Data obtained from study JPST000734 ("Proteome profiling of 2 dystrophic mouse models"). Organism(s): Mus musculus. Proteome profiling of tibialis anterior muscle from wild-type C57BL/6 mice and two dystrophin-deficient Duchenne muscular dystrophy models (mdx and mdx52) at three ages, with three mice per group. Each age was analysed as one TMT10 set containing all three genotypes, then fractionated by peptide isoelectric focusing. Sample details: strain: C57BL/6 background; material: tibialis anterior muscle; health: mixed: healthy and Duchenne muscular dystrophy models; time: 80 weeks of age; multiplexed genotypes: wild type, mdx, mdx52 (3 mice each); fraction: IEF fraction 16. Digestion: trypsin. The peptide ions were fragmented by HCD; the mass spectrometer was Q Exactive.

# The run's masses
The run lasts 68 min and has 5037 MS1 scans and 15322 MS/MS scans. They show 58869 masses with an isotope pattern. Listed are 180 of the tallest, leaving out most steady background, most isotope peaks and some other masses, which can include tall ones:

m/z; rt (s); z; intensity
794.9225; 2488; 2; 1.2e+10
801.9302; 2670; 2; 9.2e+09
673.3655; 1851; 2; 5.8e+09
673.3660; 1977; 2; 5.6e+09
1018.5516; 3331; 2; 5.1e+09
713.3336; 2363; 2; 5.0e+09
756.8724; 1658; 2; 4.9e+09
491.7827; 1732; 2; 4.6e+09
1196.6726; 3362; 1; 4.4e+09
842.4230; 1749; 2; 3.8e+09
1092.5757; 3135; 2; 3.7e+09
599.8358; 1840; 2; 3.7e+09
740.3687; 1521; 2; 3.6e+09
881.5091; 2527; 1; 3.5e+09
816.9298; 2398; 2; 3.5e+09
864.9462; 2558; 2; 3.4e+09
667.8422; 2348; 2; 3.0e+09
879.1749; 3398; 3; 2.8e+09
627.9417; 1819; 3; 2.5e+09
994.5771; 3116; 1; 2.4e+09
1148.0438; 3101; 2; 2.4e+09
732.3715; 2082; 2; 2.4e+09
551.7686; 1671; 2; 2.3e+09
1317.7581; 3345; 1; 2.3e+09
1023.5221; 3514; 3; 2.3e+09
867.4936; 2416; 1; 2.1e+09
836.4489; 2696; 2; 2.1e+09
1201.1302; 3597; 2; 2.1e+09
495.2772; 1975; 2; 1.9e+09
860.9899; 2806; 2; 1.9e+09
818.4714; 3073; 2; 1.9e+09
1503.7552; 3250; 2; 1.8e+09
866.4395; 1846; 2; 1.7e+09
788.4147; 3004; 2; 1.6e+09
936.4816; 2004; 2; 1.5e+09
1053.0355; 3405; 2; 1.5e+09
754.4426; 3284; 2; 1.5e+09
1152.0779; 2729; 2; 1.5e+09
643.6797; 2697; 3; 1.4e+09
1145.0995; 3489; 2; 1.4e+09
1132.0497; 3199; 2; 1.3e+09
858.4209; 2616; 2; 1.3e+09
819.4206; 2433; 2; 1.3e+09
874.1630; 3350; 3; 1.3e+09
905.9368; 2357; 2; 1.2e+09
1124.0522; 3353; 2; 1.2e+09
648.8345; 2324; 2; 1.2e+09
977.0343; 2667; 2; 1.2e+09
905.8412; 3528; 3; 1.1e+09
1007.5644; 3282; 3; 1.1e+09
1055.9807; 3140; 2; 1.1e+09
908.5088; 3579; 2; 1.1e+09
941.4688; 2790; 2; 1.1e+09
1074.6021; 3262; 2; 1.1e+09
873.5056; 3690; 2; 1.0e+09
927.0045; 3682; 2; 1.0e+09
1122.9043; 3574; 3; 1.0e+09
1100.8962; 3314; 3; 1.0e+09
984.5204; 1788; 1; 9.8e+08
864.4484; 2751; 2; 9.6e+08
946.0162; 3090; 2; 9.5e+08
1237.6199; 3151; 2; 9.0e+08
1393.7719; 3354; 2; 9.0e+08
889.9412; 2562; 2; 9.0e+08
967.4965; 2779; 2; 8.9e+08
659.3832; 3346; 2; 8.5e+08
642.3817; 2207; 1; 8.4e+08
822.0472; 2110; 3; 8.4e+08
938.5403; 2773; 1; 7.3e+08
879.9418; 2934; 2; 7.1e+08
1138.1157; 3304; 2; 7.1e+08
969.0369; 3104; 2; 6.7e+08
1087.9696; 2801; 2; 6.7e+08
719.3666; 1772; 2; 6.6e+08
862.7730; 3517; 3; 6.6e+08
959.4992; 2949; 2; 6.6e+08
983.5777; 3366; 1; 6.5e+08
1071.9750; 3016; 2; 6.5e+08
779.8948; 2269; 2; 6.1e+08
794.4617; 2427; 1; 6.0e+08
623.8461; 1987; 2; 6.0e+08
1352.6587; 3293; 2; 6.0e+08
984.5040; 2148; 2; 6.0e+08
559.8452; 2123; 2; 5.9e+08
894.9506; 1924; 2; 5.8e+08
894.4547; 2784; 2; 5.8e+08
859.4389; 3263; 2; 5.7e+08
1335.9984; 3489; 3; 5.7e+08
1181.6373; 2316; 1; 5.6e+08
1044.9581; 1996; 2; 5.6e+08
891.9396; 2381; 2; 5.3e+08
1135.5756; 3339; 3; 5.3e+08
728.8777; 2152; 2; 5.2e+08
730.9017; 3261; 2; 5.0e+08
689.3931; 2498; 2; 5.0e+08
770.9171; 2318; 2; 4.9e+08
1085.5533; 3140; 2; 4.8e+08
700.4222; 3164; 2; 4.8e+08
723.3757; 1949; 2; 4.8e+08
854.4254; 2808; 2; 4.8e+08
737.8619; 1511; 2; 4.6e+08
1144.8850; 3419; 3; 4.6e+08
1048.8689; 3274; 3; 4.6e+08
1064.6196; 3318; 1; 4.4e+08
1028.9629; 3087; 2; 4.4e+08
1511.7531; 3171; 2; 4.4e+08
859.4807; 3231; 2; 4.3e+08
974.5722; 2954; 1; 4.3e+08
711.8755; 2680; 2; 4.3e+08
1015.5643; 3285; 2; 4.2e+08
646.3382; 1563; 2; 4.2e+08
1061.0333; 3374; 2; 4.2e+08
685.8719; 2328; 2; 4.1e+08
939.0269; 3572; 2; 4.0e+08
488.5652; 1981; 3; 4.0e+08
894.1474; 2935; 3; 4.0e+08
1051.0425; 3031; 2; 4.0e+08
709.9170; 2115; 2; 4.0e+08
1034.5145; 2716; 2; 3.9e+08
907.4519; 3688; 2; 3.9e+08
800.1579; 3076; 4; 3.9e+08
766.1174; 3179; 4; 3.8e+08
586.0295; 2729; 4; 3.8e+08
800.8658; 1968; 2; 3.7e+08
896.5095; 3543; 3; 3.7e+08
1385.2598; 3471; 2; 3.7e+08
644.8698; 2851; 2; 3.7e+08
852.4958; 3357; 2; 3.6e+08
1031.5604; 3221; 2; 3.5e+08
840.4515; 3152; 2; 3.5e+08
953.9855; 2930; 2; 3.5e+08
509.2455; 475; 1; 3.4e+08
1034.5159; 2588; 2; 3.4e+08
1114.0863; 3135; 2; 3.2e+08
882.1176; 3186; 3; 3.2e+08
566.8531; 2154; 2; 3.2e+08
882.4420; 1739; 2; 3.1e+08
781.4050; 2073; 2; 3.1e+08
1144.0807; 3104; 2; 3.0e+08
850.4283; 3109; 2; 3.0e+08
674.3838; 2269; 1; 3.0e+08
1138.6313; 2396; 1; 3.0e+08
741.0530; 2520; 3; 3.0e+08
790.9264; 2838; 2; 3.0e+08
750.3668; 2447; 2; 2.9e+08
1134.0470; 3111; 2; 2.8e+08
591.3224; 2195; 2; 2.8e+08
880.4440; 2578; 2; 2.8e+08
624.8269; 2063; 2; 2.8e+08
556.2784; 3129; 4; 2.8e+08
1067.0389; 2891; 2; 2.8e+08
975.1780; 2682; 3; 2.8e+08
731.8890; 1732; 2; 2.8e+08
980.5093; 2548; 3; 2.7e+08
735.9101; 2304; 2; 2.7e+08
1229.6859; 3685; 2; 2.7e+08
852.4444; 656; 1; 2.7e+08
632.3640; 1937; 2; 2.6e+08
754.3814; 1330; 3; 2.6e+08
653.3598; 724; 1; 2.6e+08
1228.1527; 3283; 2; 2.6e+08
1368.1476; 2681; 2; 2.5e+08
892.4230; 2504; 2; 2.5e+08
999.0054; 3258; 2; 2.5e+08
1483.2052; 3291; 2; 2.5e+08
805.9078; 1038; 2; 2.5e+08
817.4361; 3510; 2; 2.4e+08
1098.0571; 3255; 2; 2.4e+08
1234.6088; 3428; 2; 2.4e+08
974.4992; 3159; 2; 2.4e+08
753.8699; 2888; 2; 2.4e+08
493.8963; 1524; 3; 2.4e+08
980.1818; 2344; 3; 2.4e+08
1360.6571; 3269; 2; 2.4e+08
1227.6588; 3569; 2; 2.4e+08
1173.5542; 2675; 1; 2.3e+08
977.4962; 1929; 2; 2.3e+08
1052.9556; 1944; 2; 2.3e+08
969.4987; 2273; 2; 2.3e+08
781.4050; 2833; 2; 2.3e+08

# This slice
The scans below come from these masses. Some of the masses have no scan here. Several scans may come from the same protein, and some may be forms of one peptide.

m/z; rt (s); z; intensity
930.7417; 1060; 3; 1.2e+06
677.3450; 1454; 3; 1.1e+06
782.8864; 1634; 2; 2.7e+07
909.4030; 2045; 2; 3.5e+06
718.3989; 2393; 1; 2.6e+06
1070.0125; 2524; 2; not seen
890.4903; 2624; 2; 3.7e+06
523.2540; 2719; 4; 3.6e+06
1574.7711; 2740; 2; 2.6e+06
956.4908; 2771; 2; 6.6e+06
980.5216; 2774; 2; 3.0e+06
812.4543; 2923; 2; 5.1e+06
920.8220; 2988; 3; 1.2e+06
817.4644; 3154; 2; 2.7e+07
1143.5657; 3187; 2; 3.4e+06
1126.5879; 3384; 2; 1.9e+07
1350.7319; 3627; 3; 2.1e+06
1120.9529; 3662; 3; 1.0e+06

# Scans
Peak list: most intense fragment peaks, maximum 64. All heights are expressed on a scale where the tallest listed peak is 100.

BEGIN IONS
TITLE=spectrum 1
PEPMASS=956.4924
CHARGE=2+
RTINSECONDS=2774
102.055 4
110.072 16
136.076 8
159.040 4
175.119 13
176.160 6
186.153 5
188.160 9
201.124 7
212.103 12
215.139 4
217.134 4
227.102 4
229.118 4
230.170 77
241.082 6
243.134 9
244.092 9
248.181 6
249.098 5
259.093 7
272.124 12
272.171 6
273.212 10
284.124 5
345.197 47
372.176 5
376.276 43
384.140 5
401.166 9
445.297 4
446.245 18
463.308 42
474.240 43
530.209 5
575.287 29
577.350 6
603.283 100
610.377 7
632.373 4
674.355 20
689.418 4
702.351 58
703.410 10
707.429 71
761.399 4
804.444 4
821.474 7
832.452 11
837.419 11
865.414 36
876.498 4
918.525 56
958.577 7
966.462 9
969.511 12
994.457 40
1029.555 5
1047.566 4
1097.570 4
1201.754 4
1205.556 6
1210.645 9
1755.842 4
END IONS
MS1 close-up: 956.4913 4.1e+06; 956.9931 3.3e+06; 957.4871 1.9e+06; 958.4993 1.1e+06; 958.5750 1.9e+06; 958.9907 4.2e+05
Explained peaks: 376.276 y1, 463.308 y2, 610.377 y3, 707.429 y4, 821.474 y5, 918.525 y6, 1047.566 y7, 345.197 b1, 474.240 b2, 603.283 b3, 702.351 b4, 865.414 b5, 994.457 b6, 1205.556 b8, 445.297 y2-H2O, 689.418 y4-H2O, 804.444 y5-NH3, 1029.555 y7-H2O, 446.245 a2, 575.287 a3, 674.355 a4, 837.419 a5, 966.462 a6, 201.124 int. EV-CO, 212.103 int. PN, 227.102 int. EP, 229.118 int. EV, 241.082 int. EE-H2O, 259.093 int. EE, 102.055 Imm-E, 136.076 Imm-Y, 230.170 intact tag
Possible identities:
1. (tmt)-DEEVYEPNPFSK(tmt) 0.99
Source protein: Muscular LMNA-interacting protein (Mlip, Q5FW52)

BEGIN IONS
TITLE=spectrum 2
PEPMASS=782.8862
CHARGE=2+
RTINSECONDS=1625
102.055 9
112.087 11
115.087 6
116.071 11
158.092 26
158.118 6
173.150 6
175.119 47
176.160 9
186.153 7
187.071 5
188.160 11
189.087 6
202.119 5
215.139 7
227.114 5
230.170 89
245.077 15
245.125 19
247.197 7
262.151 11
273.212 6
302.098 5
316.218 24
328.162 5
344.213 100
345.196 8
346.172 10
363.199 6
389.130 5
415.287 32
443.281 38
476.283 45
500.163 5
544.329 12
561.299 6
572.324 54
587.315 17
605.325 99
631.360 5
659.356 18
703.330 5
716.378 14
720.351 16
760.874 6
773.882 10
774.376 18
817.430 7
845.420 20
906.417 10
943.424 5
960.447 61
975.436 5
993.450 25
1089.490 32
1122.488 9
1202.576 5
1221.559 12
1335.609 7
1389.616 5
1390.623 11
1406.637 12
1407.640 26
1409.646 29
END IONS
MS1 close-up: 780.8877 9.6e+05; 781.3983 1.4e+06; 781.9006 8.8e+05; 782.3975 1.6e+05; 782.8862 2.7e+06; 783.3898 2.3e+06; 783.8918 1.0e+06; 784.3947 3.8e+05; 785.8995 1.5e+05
Explained peaks: 175.119 y1, 262.151 y2, 363.199 y3, 476.283 y4, 605.325 y5, 720.351 y6, 906.417 y8, 993.450 y9, 1122.488 y10, 1221.559 y11, 344.213 b1, 443.281 b2, 572.324 b3, 659.356 b4, 716.378 b5, 845.420 b6, 960.447 b7, 1089.490 b8, 1202.576 b9, 158.092 y1-NH3, 245.125 y2-NH3, 346.172 y3-NH3, 587.315 y5-H2O, 703.330 y6-NH3, 975.436 y9-H2O, 943.424 b7-NH3, 316.218 a1, 415.287 a2, 544.329 a3, 631.360 a4, 817.430 a6, 773.882 p-H2O²⁺, 774.376 p-NH3²⁺, 187.071 int. GE, 189.087 int. TS, 215.139 int. LT, 245.077 int. ED, 302.098 int. GED, 389.130 int. SGED, 102.055 Imm-E, 112.087 Imm-R-NH3, 230.170 intact tag
Possible identities:
1. (tmt)-NVESGEDELTSR 0.99
Source protein: Serine/threonine-protein phosphatase PGAM5, mitochondrial (Pgam5, Q8BX10)

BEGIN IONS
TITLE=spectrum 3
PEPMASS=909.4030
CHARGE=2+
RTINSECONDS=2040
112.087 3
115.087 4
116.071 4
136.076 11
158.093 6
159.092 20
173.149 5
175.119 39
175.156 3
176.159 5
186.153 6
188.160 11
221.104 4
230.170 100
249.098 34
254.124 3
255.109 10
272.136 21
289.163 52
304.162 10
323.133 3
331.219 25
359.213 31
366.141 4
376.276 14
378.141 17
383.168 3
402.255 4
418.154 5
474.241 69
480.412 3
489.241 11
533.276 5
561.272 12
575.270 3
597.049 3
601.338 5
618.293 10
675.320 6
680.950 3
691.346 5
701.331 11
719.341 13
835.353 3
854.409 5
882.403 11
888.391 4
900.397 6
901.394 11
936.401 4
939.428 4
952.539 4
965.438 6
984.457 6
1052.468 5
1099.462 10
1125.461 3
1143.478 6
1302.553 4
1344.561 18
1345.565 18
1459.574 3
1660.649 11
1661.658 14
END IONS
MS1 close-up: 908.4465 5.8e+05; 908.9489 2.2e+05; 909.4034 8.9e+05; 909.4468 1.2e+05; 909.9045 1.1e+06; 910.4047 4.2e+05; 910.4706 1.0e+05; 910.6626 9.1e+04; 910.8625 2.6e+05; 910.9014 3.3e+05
Explained peaks: 175.119 y1, 289.163 y2, 489.241 y4, 675.320 y5, 835.353 y6, 936.401 y7, 1099.462 y8, 1344.561 y11, 359.213 b1, 474.241 b2, 561.272 b3, 618.293 b4, 719.341 b5, 882.403 b6, 1143.478 b8, 158.093 y1-NH3, 272.136 y2-NH3, 701.331 b5-H2O, 965.438 b7-H2O, 1125.461 b8-H2O, 331.219 a1, 533.276 a3, 691.346 a5, 854.409 a6, 900.397 p-H2O²⁺, 418.154 int. C(cam)WA, 112.087 Imm-R-NH3, 136.076 Imm-Y, 159.092 Imm-W, 230.170 intact tag, 1345.565 y11 13C
Possible identities:
1. (tmt)-EDSGTYTC(cam)WAENR 0.99
Source protein: Hemicentin-2 (Hmcn2, A2AJ76)

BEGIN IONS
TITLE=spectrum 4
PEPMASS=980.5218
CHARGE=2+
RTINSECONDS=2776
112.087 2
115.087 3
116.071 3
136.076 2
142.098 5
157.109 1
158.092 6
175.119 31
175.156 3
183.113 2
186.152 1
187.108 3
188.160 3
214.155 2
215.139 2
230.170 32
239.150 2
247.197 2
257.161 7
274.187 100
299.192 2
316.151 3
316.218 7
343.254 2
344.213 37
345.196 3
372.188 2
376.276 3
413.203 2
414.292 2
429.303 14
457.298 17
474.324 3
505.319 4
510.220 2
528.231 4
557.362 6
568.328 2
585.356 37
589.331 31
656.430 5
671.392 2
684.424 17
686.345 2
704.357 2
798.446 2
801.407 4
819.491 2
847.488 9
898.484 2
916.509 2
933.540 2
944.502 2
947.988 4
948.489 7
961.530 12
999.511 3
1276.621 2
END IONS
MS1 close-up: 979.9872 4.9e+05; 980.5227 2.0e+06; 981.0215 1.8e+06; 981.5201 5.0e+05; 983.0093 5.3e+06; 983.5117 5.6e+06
Explained peaks: 175.119 y1, 274.187 y2, 589.331 y5, 704.357 y6, 801.407 y7, 999.511 y9, 1276.621 y11, 344.213 b1, 457.298 b2, 585.356 b3, 684.424 b4, 847.488 b5, 961.530 b6, 157.109 y1-H2O, 158.092 y1-NH3, 257.161 y2-NH3, 372.188 y3-NH3, 686.345 y6-H2O, 568.328 b3-NH3, 944.502 b6-NH3, 316.218 a1, 429.303 a2, 557.362 a3, 656.430 a4, 819.491 a5, 933.540 a6, 316.151 int. N(deam)SL, 413.203 int. PN(deam)SL, 528.231 int. PN(deam)SLD, 112.087 Imm-R-NH3, 136.076 Imm-Y, 230.170 intact tag
Possible identities:
1. (tmt)-NIQVYNPTPN(deam)SLDVR 0.99
Source protein: Collagen alpha-1(XII) chain (Col12a1, Q60847)

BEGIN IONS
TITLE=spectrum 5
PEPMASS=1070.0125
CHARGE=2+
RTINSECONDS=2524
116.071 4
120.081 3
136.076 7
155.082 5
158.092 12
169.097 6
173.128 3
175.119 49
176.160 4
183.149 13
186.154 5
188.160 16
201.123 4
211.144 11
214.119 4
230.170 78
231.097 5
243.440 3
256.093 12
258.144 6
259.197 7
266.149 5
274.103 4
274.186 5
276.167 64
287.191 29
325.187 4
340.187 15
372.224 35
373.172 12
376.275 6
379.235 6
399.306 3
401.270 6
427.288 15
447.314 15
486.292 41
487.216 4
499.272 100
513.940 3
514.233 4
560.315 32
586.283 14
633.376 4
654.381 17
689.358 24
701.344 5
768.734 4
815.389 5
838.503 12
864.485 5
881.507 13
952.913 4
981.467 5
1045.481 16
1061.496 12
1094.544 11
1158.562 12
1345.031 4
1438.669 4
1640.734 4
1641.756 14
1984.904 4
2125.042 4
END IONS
Explained peaks: 175.119 y1, 274.186 y2, 560.315 y6, 689.358 y7, 981.467 y9, 1094.544 y10, 1438.669 y13, 287.191 b1, 499.272 b3, 701.344 b4, 815.389 b5, 1045.481 b7, 1158.562 b8, 158.092 y1-NH3, 259.197 a1, 1061.496 p-NH3²⁺, 136.076 Imm-Y, 230.170 intact tag
Possible identities:
1. (tmt)-GPDW(ox)NTELYEEGGATVR 0.90
Source protein: Phosphorylase b kinase regulatory subunit alpha, skeletal muscle isoform (Phka1, P18826)

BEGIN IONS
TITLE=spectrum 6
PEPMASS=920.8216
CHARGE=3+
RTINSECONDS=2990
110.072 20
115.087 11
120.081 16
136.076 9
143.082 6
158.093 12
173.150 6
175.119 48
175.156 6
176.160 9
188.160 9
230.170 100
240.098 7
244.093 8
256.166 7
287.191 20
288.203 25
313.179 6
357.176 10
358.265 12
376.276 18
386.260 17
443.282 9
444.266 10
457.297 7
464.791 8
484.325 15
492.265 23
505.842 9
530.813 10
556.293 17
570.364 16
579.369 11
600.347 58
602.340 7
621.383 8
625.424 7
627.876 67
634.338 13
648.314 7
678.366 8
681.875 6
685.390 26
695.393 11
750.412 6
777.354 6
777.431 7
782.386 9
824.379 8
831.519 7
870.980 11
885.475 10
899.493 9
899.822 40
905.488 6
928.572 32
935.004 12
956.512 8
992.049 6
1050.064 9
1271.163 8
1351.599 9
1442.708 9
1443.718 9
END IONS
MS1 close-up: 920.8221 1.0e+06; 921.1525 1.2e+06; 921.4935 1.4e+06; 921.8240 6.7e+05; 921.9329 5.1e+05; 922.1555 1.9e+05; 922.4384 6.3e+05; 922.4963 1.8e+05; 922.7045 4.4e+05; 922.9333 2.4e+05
Explained peaks: 175.119 y1, 287.191 b1, 386.260 b2, 443.282 b3, 505.842 b6²⁺, 570.364 b7²⁺, 627.876 b8²⁺, 685.390 b9²⁺, 870.980 b12²⁺, 935.004 b14²⁺, 158.093 y1-NH3, 600.347 y6-CH4SO, 885.475 y9-CH4SO, 956.512 y10-CH4SO, 1442.708 y14-CH4SO, 358.265 a2, 899.493 p-CH4SO³⁺, 256.166 int. GVV, 357.176 int. AGID, 625.424 int. GPIK(tmt), 230.170 intact tag, 1443.718 y14-CH4SO 13C
Possible identities:
1. (tmt)-GVGPIK(tmt)EN(deam)DEIEAGIDGVVSM(ox)R 0.90
Source protein: Oxaloacetate tautomerase FAHD1, mitochondrial (Fahd1, Q8R0F8)

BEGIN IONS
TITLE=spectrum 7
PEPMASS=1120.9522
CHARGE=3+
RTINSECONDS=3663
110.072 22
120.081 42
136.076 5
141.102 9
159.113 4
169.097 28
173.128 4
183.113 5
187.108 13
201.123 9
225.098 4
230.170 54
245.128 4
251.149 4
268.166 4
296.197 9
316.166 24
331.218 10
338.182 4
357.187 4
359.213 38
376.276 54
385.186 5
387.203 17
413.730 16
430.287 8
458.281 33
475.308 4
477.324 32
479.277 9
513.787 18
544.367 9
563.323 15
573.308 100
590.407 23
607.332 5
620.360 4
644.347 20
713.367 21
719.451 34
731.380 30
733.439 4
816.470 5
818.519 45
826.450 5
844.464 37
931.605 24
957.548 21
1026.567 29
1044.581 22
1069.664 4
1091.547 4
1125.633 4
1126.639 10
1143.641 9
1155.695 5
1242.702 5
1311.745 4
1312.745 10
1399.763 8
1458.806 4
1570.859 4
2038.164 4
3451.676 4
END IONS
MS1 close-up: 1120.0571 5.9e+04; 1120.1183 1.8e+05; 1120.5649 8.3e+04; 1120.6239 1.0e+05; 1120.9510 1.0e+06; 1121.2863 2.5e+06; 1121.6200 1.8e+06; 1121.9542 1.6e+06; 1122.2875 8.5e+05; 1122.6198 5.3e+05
Explained peaks: 376.276 y1, 477.324 y2, 590.407 y3, 719.451 y4, 818.519 y5, 931.605 y6, 1155.695 y8, 1399.763 y10, 359.213 b1, 458.281 b2, 573.308 b3, 644.347 b4, 731.380 b5, 844.464 b6, 957.548 b7, 1044.581 b8, 1143.641 b9, 713.367 b5-H2O, 826.450 b6-H2O, 1026.567 b8-H2O, 1125.633 b9-H2O, 1311.745 b11-H2O, 1458.806 b12-H2O, 331.218 a1, 430.287 a2, 816.470 a6, 141.102 int. PA-CO, 159.113 int. SV-CO, 169.097 int. PA, 173.128 int. SL-CO, 183.113 int. SL-H2O, 187.108 int. SV, 201.123 int. SL, 225.098 int. SH, 245.128 int. FP, 251.149 int. HL, 316.166 int. FPA, 338.182 int. SHL, 387.203 int. PAFA, 110.072 Imm-H, 120.081 Imm-F, 230.170 intact tag
Possible identities:
1. (tmt)-EVDASLLSVVSFPAFAVEDSHLVELTK(tmt) 0.99
Source protein: Phosphorylase b kinase regulatory subunit alpha, skeletal muscle isoform (Phka1, P18826)

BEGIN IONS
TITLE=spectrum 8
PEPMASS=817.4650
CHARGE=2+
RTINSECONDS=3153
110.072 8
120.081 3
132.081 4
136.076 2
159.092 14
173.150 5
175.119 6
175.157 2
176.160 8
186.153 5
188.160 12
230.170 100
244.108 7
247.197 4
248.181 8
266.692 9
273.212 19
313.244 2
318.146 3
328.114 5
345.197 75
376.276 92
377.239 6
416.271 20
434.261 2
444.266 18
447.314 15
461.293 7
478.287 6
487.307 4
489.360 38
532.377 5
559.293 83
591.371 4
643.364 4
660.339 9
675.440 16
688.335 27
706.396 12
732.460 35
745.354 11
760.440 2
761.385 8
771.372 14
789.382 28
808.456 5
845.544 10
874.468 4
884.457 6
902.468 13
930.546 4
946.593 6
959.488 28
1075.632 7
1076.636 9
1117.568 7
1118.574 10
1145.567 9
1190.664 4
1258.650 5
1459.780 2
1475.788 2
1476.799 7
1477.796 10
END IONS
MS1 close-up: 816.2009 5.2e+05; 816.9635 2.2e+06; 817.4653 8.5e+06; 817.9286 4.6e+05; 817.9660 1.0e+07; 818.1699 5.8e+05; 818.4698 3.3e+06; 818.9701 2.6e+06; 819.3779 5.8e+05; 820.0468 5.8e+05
Explained peaks: 376.276 y1, 489.360 y2, 675.440 y3, 732.460 y4, 845.544 y5, 946.593 y6, 1075.632 y7, 1190.664 y8, 345.197 b1, 444.266 b2, 559.293 b3, 688.335 b4, 789.382 b5, 902.468 b6, 959.488 b7, 1145.567 b8, 1258.650 b9, 771.372 b5-H2O, 884.457 b6-H2O, 416.271 a2, 660.339 a4, 761.385 a5, 874.468 a6, 1117.568 a8, 808.456 p-H2O²⁺, 244.108 int. GW, 159.092 Imm-W, 230.170 intact tag, 1118.574 a8 13C
Possible identities:
1. (tmt)-DVDETIGWIK(tmt) 0.99
Source protein: Spectrin alpha chain, non-erythrocytic 1 (Sptan1, P16546)

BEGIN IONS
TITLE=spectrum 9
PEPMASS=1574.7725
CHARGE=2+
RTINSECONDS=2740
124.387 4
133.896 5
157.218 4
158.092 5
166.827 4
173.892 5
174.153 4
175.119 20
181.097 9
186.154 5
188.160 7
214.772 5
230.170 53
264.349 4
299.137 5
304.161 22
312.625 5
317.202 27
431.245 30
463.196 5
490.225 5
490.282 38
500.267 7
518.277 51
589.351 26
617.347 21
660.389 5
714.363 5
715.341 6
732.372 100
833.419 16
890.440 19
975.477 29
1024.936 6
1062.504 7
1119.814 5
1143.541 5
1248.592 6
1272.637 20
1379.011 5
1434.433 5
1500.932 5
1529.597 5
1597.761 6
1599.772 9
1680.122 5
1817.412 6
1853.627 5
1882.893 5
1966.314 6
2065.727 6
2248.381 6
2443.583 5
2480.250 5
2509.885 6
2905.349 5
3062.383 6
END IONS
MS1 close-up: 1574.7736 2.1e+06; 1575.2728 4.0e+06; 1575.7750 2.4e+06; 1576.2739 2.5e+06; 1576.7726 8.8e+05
Explained peaks: 175.119 y1, 304.161 y2, 490.225 y4, 975.477 y9, 1062.504 y10, 1272.637 y12, 1599.772 y15, 317.202 b1, 431.245 b2, 518.277 b3, 617.347 b4, 732.372 b5, 833.419 b6, 890.440 b7, 1248.592 b11, 158.092 y1-NH3, 500.267 b3-H2O, 714.363 b5-H2O, 715.341 b5-NH3, 1143.541 b10-H2O, 490.282 a3, 589.351 a4, 230.170 intact tag
Possible identities:
1. (tmt)-SNSVDTGPSSSLSTPTEPLSPTSSLGEER 0.99
Source protein: Glycogen [starch] synthase, muscle (Gys1, Q9Z1E4)

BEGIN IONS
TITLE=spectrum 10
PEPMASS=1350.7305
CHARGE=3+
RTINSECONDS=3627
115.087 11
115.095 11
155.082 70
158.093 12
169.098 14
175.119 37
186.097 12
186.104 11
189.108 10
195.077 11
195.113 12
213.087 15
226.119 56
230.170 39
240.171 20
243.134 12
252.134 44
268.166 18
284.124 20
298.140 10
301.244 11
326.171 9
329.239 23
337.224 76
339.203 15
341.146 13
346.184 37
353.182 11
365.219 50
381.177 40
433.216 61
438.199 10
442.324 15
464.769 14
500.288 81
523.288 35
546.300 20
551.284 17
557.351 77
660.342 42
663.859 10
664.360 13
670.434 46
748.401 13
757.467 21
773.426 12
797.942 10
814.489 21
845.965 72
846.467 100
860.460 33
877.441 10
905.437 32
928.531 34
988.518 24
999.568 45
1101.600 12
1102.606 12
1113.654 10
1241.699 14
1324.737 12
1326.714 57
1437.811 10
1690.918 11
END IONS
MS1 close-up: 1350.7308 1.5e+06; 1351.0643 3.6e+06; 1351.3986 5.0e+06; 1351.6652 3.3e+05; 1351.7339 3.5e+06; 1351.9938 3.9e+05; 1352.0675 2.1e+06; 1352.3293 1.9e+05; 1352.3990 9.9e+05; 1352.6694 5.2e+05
Explained peaks: 175.119 y1, 346.184 y3, 433.216 y4, 546.300 y5, 660.342 y6, 773.426 y7, 860.460 y8, 988.518 y9, 1101.600 y10, 1326.714 y12, 663.859 y12²⁺, 1690.918 y16, 845.965 y16²⁺, 329.239 b1, 442.324 b2, 557.351 b3, 670.434 b4, 757.467 b5, 814.489 b6, 928.531 b7, 999.568 b8, 1241.699 b10, 158.093 y1-NH3, 1324.737 b11-H2O, 1437.811 b12-H2O, 301.244 a1, 155.082 int. PG, 169.098 int. PA, 195.113 int. PP, 226.119 int. PQ, 243.134 int. LE, 252.134 int. PPG, 268.166 int. LGP, 284.124 int. PGE, 298.140 int. PAE, 339.203 int. LPQ, 341.146 int. PGEG, 365.219 int. LPPG, 381.177 int. PPGE, 438.199 int. PPGEG, 551.284 int. PPGEGL, 230.170 intact tag, 664.360 y12²⁺ 13C, 846.467 y16²⁺ 13C, 1102.606 y10 13C
Possible identities:
1. (tmt)-VLDLSGNALETLPPGEGLGPAEPPGLPQLQSLNLSGNR 0.99
Source protein: Leucine-rich repeat-containing protein 47 (Lrrc47, Q505F5)

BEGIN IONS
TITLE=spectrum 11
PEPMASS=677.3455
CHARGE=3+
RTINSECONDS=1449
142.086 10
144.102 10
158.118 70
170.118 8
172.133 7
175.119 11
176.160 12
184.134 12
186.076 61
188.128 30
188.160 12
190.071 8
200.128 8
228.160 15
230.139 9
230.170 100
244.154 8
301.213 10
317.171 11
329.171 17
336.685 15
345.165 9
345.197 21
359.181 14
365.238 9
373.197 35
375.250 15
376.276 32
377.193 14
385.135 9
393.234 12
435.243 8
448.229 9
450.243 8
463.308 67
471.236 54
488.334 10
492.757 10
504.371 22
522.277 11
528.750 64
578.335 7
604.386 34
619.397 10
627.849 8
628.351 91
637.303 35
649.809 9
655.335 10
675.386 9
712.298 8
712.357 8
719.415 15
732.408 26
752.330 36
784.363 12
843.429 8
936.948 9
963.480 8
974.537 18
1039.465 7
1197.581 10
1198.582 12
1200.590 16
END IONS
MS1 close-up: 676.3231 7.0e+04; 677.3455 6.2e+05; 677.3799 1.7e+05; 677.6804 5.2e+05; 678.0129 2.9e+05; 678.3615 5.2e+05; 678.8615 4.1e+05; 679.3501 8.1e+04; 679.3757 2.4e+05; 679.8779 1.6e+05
Explained peaks: 376.276 y1, 463.308 y2, 578.335 y3, 675.386 y4, 732.408 y5, 974.537 y7, 345.197 b1, 336.685 b5²⁺, 471.236 b8²⁺, 528.750 b9²⁺, 649.809 b11²⁺, 784.363 b14²⁺, 655.335 b5-NH3, 712.357 b6-NH3, 1039.465 b9-NH3, 385.135 int. GPDD, 230.170 intact tag
Possible identities:
1. (tmt)-DGGGRGPDDLEGPDSK(tmt) 0.99
Source protein: Protein PRRC2A (Prrc2a, Q7TSC1)

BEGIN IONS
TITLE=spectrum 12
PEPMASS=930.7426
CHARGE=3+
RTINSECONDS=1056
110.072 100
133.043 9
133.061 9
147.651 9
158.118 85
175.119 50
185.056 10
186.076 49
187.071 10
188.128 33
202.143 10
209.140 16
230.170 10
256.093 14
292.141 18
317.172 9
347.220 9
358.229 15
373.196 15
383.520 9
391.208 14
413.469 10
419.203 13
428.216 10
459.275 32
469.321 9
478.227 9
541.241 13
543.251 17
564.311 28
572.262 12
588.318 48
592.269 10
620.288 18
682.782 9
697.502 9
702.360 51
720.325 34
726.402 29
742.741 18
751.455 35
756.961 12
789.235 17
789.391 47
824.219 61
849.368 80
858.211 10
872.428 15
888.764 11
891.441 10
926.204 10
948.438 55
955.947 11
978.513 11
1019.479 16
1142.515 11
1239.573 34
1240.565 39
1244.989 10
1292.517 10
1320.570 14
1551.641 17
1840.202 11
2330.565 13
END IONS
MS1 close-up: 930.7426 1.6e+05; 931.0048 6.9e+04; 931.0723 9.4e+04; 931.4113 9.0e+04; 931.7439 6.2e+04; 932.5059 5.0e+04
Explained peaks: 175.119 y1, 478.227 y4, 592.269 y5, 720.325 y6, 849.368 y7, 948.438 y8, 543.251 y9²⁺, 1142.515 y10, 1239.573 y11, 620.288 y11²⁺, 358.229 b1, 459.275 b2, 588.318 b3, 702.360 b4, 789.391 b5, 1019.479 b7, 1320.570 b10, 1551.641 b12, 872.428 b6-H2O, 187.071 int. DA, 292.141 int. PGH, 391.208 int. PGHV, 110.072 Imm-H, 133.043 Imm-C(cam), 230.170 intact tag
Possible identities:
1. (tmt)-QTENSTEDADC(cam)APGHVEQNTSDR 0.99
Source protein: E3 ubiquitin-protein ligase Praja-2 (Pja2, Q80U04)

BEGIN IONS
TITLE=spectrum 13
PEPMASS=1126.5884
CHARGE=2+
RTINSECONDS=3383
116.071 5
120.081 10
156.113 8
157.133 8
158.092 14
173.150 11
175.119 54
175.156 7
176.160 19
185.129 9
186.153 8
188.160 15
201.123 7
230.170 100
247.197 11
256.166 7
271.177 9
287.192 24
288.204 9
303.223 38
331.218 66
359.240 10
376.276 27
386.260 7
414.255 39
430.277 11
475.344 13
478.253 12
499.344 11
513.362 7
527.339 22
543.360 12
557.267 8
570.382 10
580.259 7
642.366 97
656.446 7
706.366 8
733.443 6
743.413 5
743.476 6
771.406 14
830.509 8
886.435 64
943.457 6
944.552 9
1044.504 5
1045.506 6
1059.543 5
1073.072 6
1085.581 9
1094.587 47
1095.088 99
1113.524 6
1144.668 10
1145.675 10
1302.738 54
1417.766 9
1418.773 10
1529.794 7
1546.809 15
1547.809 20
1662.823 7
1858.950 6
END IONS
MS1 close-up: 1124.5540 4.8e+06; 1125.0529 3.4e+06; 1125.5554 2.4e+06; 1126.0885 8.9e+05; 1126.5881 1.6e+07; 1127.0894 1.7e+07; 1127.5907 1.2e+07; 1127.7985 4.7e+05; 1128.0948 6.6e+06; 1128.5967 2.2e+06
Explained peaks: 175.119 y1, 288.204 y2, 359.240 y3, 430.277 y4, 543.360 y5, 656.446 y6, 743.476 y7, 830.509 y8, 944.552 y9, 1144.668 y11, 1302.738 y13, 1417.766 y14, 1546.809 y15, 331.218 b1, 478.253 b2, 706.366 b4, 158.092 y1-NH3, 271.177 y2-NH3, 1529.794 y15-NH3, 414.255 b2-CH4SO, 527.339 b3-CH4SO, 642.366 b4-CH4SO, 771.406 b5-CH4SO, 886.435 b6-CH4SO, 943.457 b7-CH4SO, 1044.504 b8-CH4SO, 303.223 a1, 1094.587 p-CH4SO²⁺, 256.166 int. LAA, 230.170 intact tag, 1045.506 b8-CH4SO 13C, 1095.088 p-CH4SO²⁺ 13C, 1145.675 y11 13C, 1418.773 y14 13C, 1547.809 y15 13C
Possible identities:
1. (tmt)-TM(ox)LDEDGTSLNSSILAALR 0.99
Source protein: Phosphorylase b kinase regulatory subunit alpha, skeletal muscle isoform (Phka1, P18826)

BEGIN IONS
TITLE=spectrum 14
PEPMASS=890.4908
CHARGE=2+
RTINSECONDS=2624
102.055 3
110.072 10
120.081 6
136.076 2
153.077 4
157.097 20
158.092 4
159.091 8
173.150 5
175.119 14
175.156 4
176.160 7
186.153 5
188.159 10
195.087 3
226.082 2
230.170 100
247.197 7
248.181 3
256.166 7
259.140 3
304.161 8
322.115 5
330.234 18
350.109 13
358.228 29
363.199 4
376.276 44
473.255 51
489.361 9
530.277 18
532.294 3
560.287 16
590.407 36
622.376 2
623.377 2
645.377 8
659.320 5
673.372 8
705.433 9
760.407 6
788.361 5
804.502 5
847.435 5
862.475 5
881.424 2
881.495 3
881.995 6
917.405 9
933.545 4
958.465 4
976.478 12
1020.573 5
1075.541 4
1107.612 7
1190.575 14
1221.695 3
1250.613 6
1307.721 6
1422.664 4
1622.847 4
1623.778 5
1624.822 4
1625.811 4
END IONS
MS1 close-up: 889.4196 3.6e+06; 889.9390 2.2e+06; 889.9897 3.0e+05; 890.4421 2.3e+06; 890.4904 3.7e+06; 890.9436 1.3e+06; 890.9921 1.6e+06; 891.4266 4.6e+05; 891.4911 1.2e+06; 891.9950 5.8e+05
Explained peaks: 376.276 y1, 489.361 y2, 590.407 y3, 705.433 y4, 804.502 y5, 933.545 y6, 1020.573 y7, 1107.612 y8, 1307.721 y10, 358.228 b1, 473.255 b2, 560.287 b3, 673.372 b4, 760.407 b5, 847.435 b6, 976.478 b7, 1075.541 b8, 1190.575 b9, 958.465 b7-H2O, 330.234 a1, 532.294 a3, 645.377 a4, 102.055 Imm-E, 230.170 intact tag
Possible identities:
1. (tmt)-QDSLSSEVDTLK(tmt) 0.99
Source protein: Golgin subfamily A member 3 (Golga3, P55937)
Looks chimeric with: (tmt)-QGDEEEWTIVSTR, charge 2, m/z 889.94; its peaks: 175.119 y1, 363.199 y3, 530.277 b3, 659.320 b4, 788.361 b5, 862.475 y7, 917.405 b6

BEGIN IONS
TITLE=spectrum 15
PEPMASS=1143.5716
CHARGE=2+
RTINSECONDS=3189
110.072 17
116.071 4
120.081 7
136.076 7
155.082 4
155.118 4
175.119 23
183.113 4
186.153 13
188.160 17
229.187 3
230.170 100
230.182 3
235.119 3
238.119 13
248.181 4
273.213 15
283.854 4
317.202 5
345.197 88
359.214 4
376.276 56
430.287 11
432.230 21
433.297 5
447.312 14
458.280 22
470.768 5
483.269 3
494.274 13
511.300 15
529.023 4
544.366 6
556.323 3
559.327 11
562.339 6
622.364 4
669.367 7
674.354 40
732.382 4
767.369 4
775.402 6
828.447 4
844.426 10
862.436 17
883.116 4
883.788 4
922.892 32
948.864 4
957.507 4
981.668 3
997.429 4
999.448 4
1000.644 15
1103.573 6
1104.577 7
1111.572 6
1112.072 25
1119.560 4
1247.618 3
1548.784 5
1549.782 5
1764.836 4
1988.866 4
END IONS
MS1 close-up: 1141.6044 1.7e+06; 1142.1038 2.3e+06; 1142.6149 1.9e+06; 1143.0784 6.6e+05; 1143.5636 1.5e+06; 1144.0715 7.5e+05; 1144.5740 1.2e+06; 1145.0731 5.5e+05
Explained peaks: 175.119 y1, 345.197 b1, 458.280 b2, 559.327 b3, 674.354 b4, 775.402 b5, 862.436 b6, 1103.573 b9, 844.426 b6-H2O, 957.507 b7-H2O, 317.202 a1, 430.287 a2, 136.076 Imm-Y, 230.170 intact tag, 1104.577 b9 13C
Possible identities:
1. (tmt)-DITDTSIGAYWTSAP(ox)GMVR 0.20
2. (tmt)-DITDTSIGAYWTSAPGM(ox)VR 0.15
These differ only in where the modification sits.
Source protein: Collagen alpha-1(XII) chain (Col12a1, Q60847), if the peptide is right

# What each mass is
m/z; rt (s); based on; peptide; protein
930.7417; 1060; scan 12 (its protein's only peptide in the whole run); (tmt)-QTENSTEDADC(cam)APGHVEQNTSDR; Pja2 (rests on one peptide)
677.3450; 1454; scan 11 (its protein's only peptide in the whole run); (tmt)-DGGGRGPDDLEGPDSK(tmt); Prrc2a (rests on one peptide)
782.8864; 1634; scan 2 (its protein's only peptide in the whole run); (tmt)-NVESGEDELTSR; Pgam5 (rests on one peptide)
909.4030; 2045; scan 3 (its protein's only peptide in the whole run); (tmt)-EDSGTYTC(cam)WAENR; Hmcn2 (rests on one peptide)
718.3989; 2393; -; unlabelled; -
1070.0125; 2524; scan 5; (tmt)-GPDW(ox)NTELYEEGGATVR; Phka1
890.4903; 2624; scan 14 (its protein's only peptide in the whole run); (tmt)-QDSLSSEVDTLK(tmt); Golga3 (rests on one peptide)
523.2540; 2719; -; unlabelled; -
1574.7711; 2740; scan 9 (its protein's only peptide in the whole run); (tmt)-SNSVDTGPSSSLSTPTEPLSPTSSLGEER; Gys1 (rests on one peptide)
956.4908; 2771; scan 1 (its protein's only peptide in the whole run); (tmt)-DEEVYEPNPFSK(tmt); Mlip (rests on one peptide)
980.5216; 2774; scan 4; (tmt)-NIQVYNPTPN(deam)SLDVR; Col12a1
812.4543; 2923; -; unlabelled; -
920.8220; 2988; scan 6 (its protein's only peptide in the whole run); (tmt)-GVGPIK(tmt)EN(deam)DEIEAGIDGVVSM(ox)R; Fahd1 (rests on one peptide)
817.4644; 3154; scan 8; (tmt)-DVDETIGWIK(tmt); Sptan1
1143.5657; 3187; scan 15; (tmt)-DITDTSIGAYWTSAP(ox)GMVR (only a guess); Col12a1, if the peptide is right
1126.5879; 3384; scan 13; (tmt)-TM(ox)LDEDGTSLNSSILAALR; Phka1
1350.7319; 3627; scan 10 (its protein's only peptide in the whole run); (tmt)-VLDLSGNALETLPPGEGLGPAEPPGLPQLQSLNLSGNR; Lrrc47 (rests on one peptide)
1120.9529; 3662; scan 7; (tmt)-EVDASLLSVVSFPAFAVEDSHLVELTK(tmt); Phka1

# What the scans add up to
- Scans 5, 7 and 13: 3 peptides of Phosphorylase b kinase regulatory subunit alpha, skeletal muscle isoform (Phka1, P18826). These scans cover residues 254-280, 569-587 and 792-808 of its 1241 residues.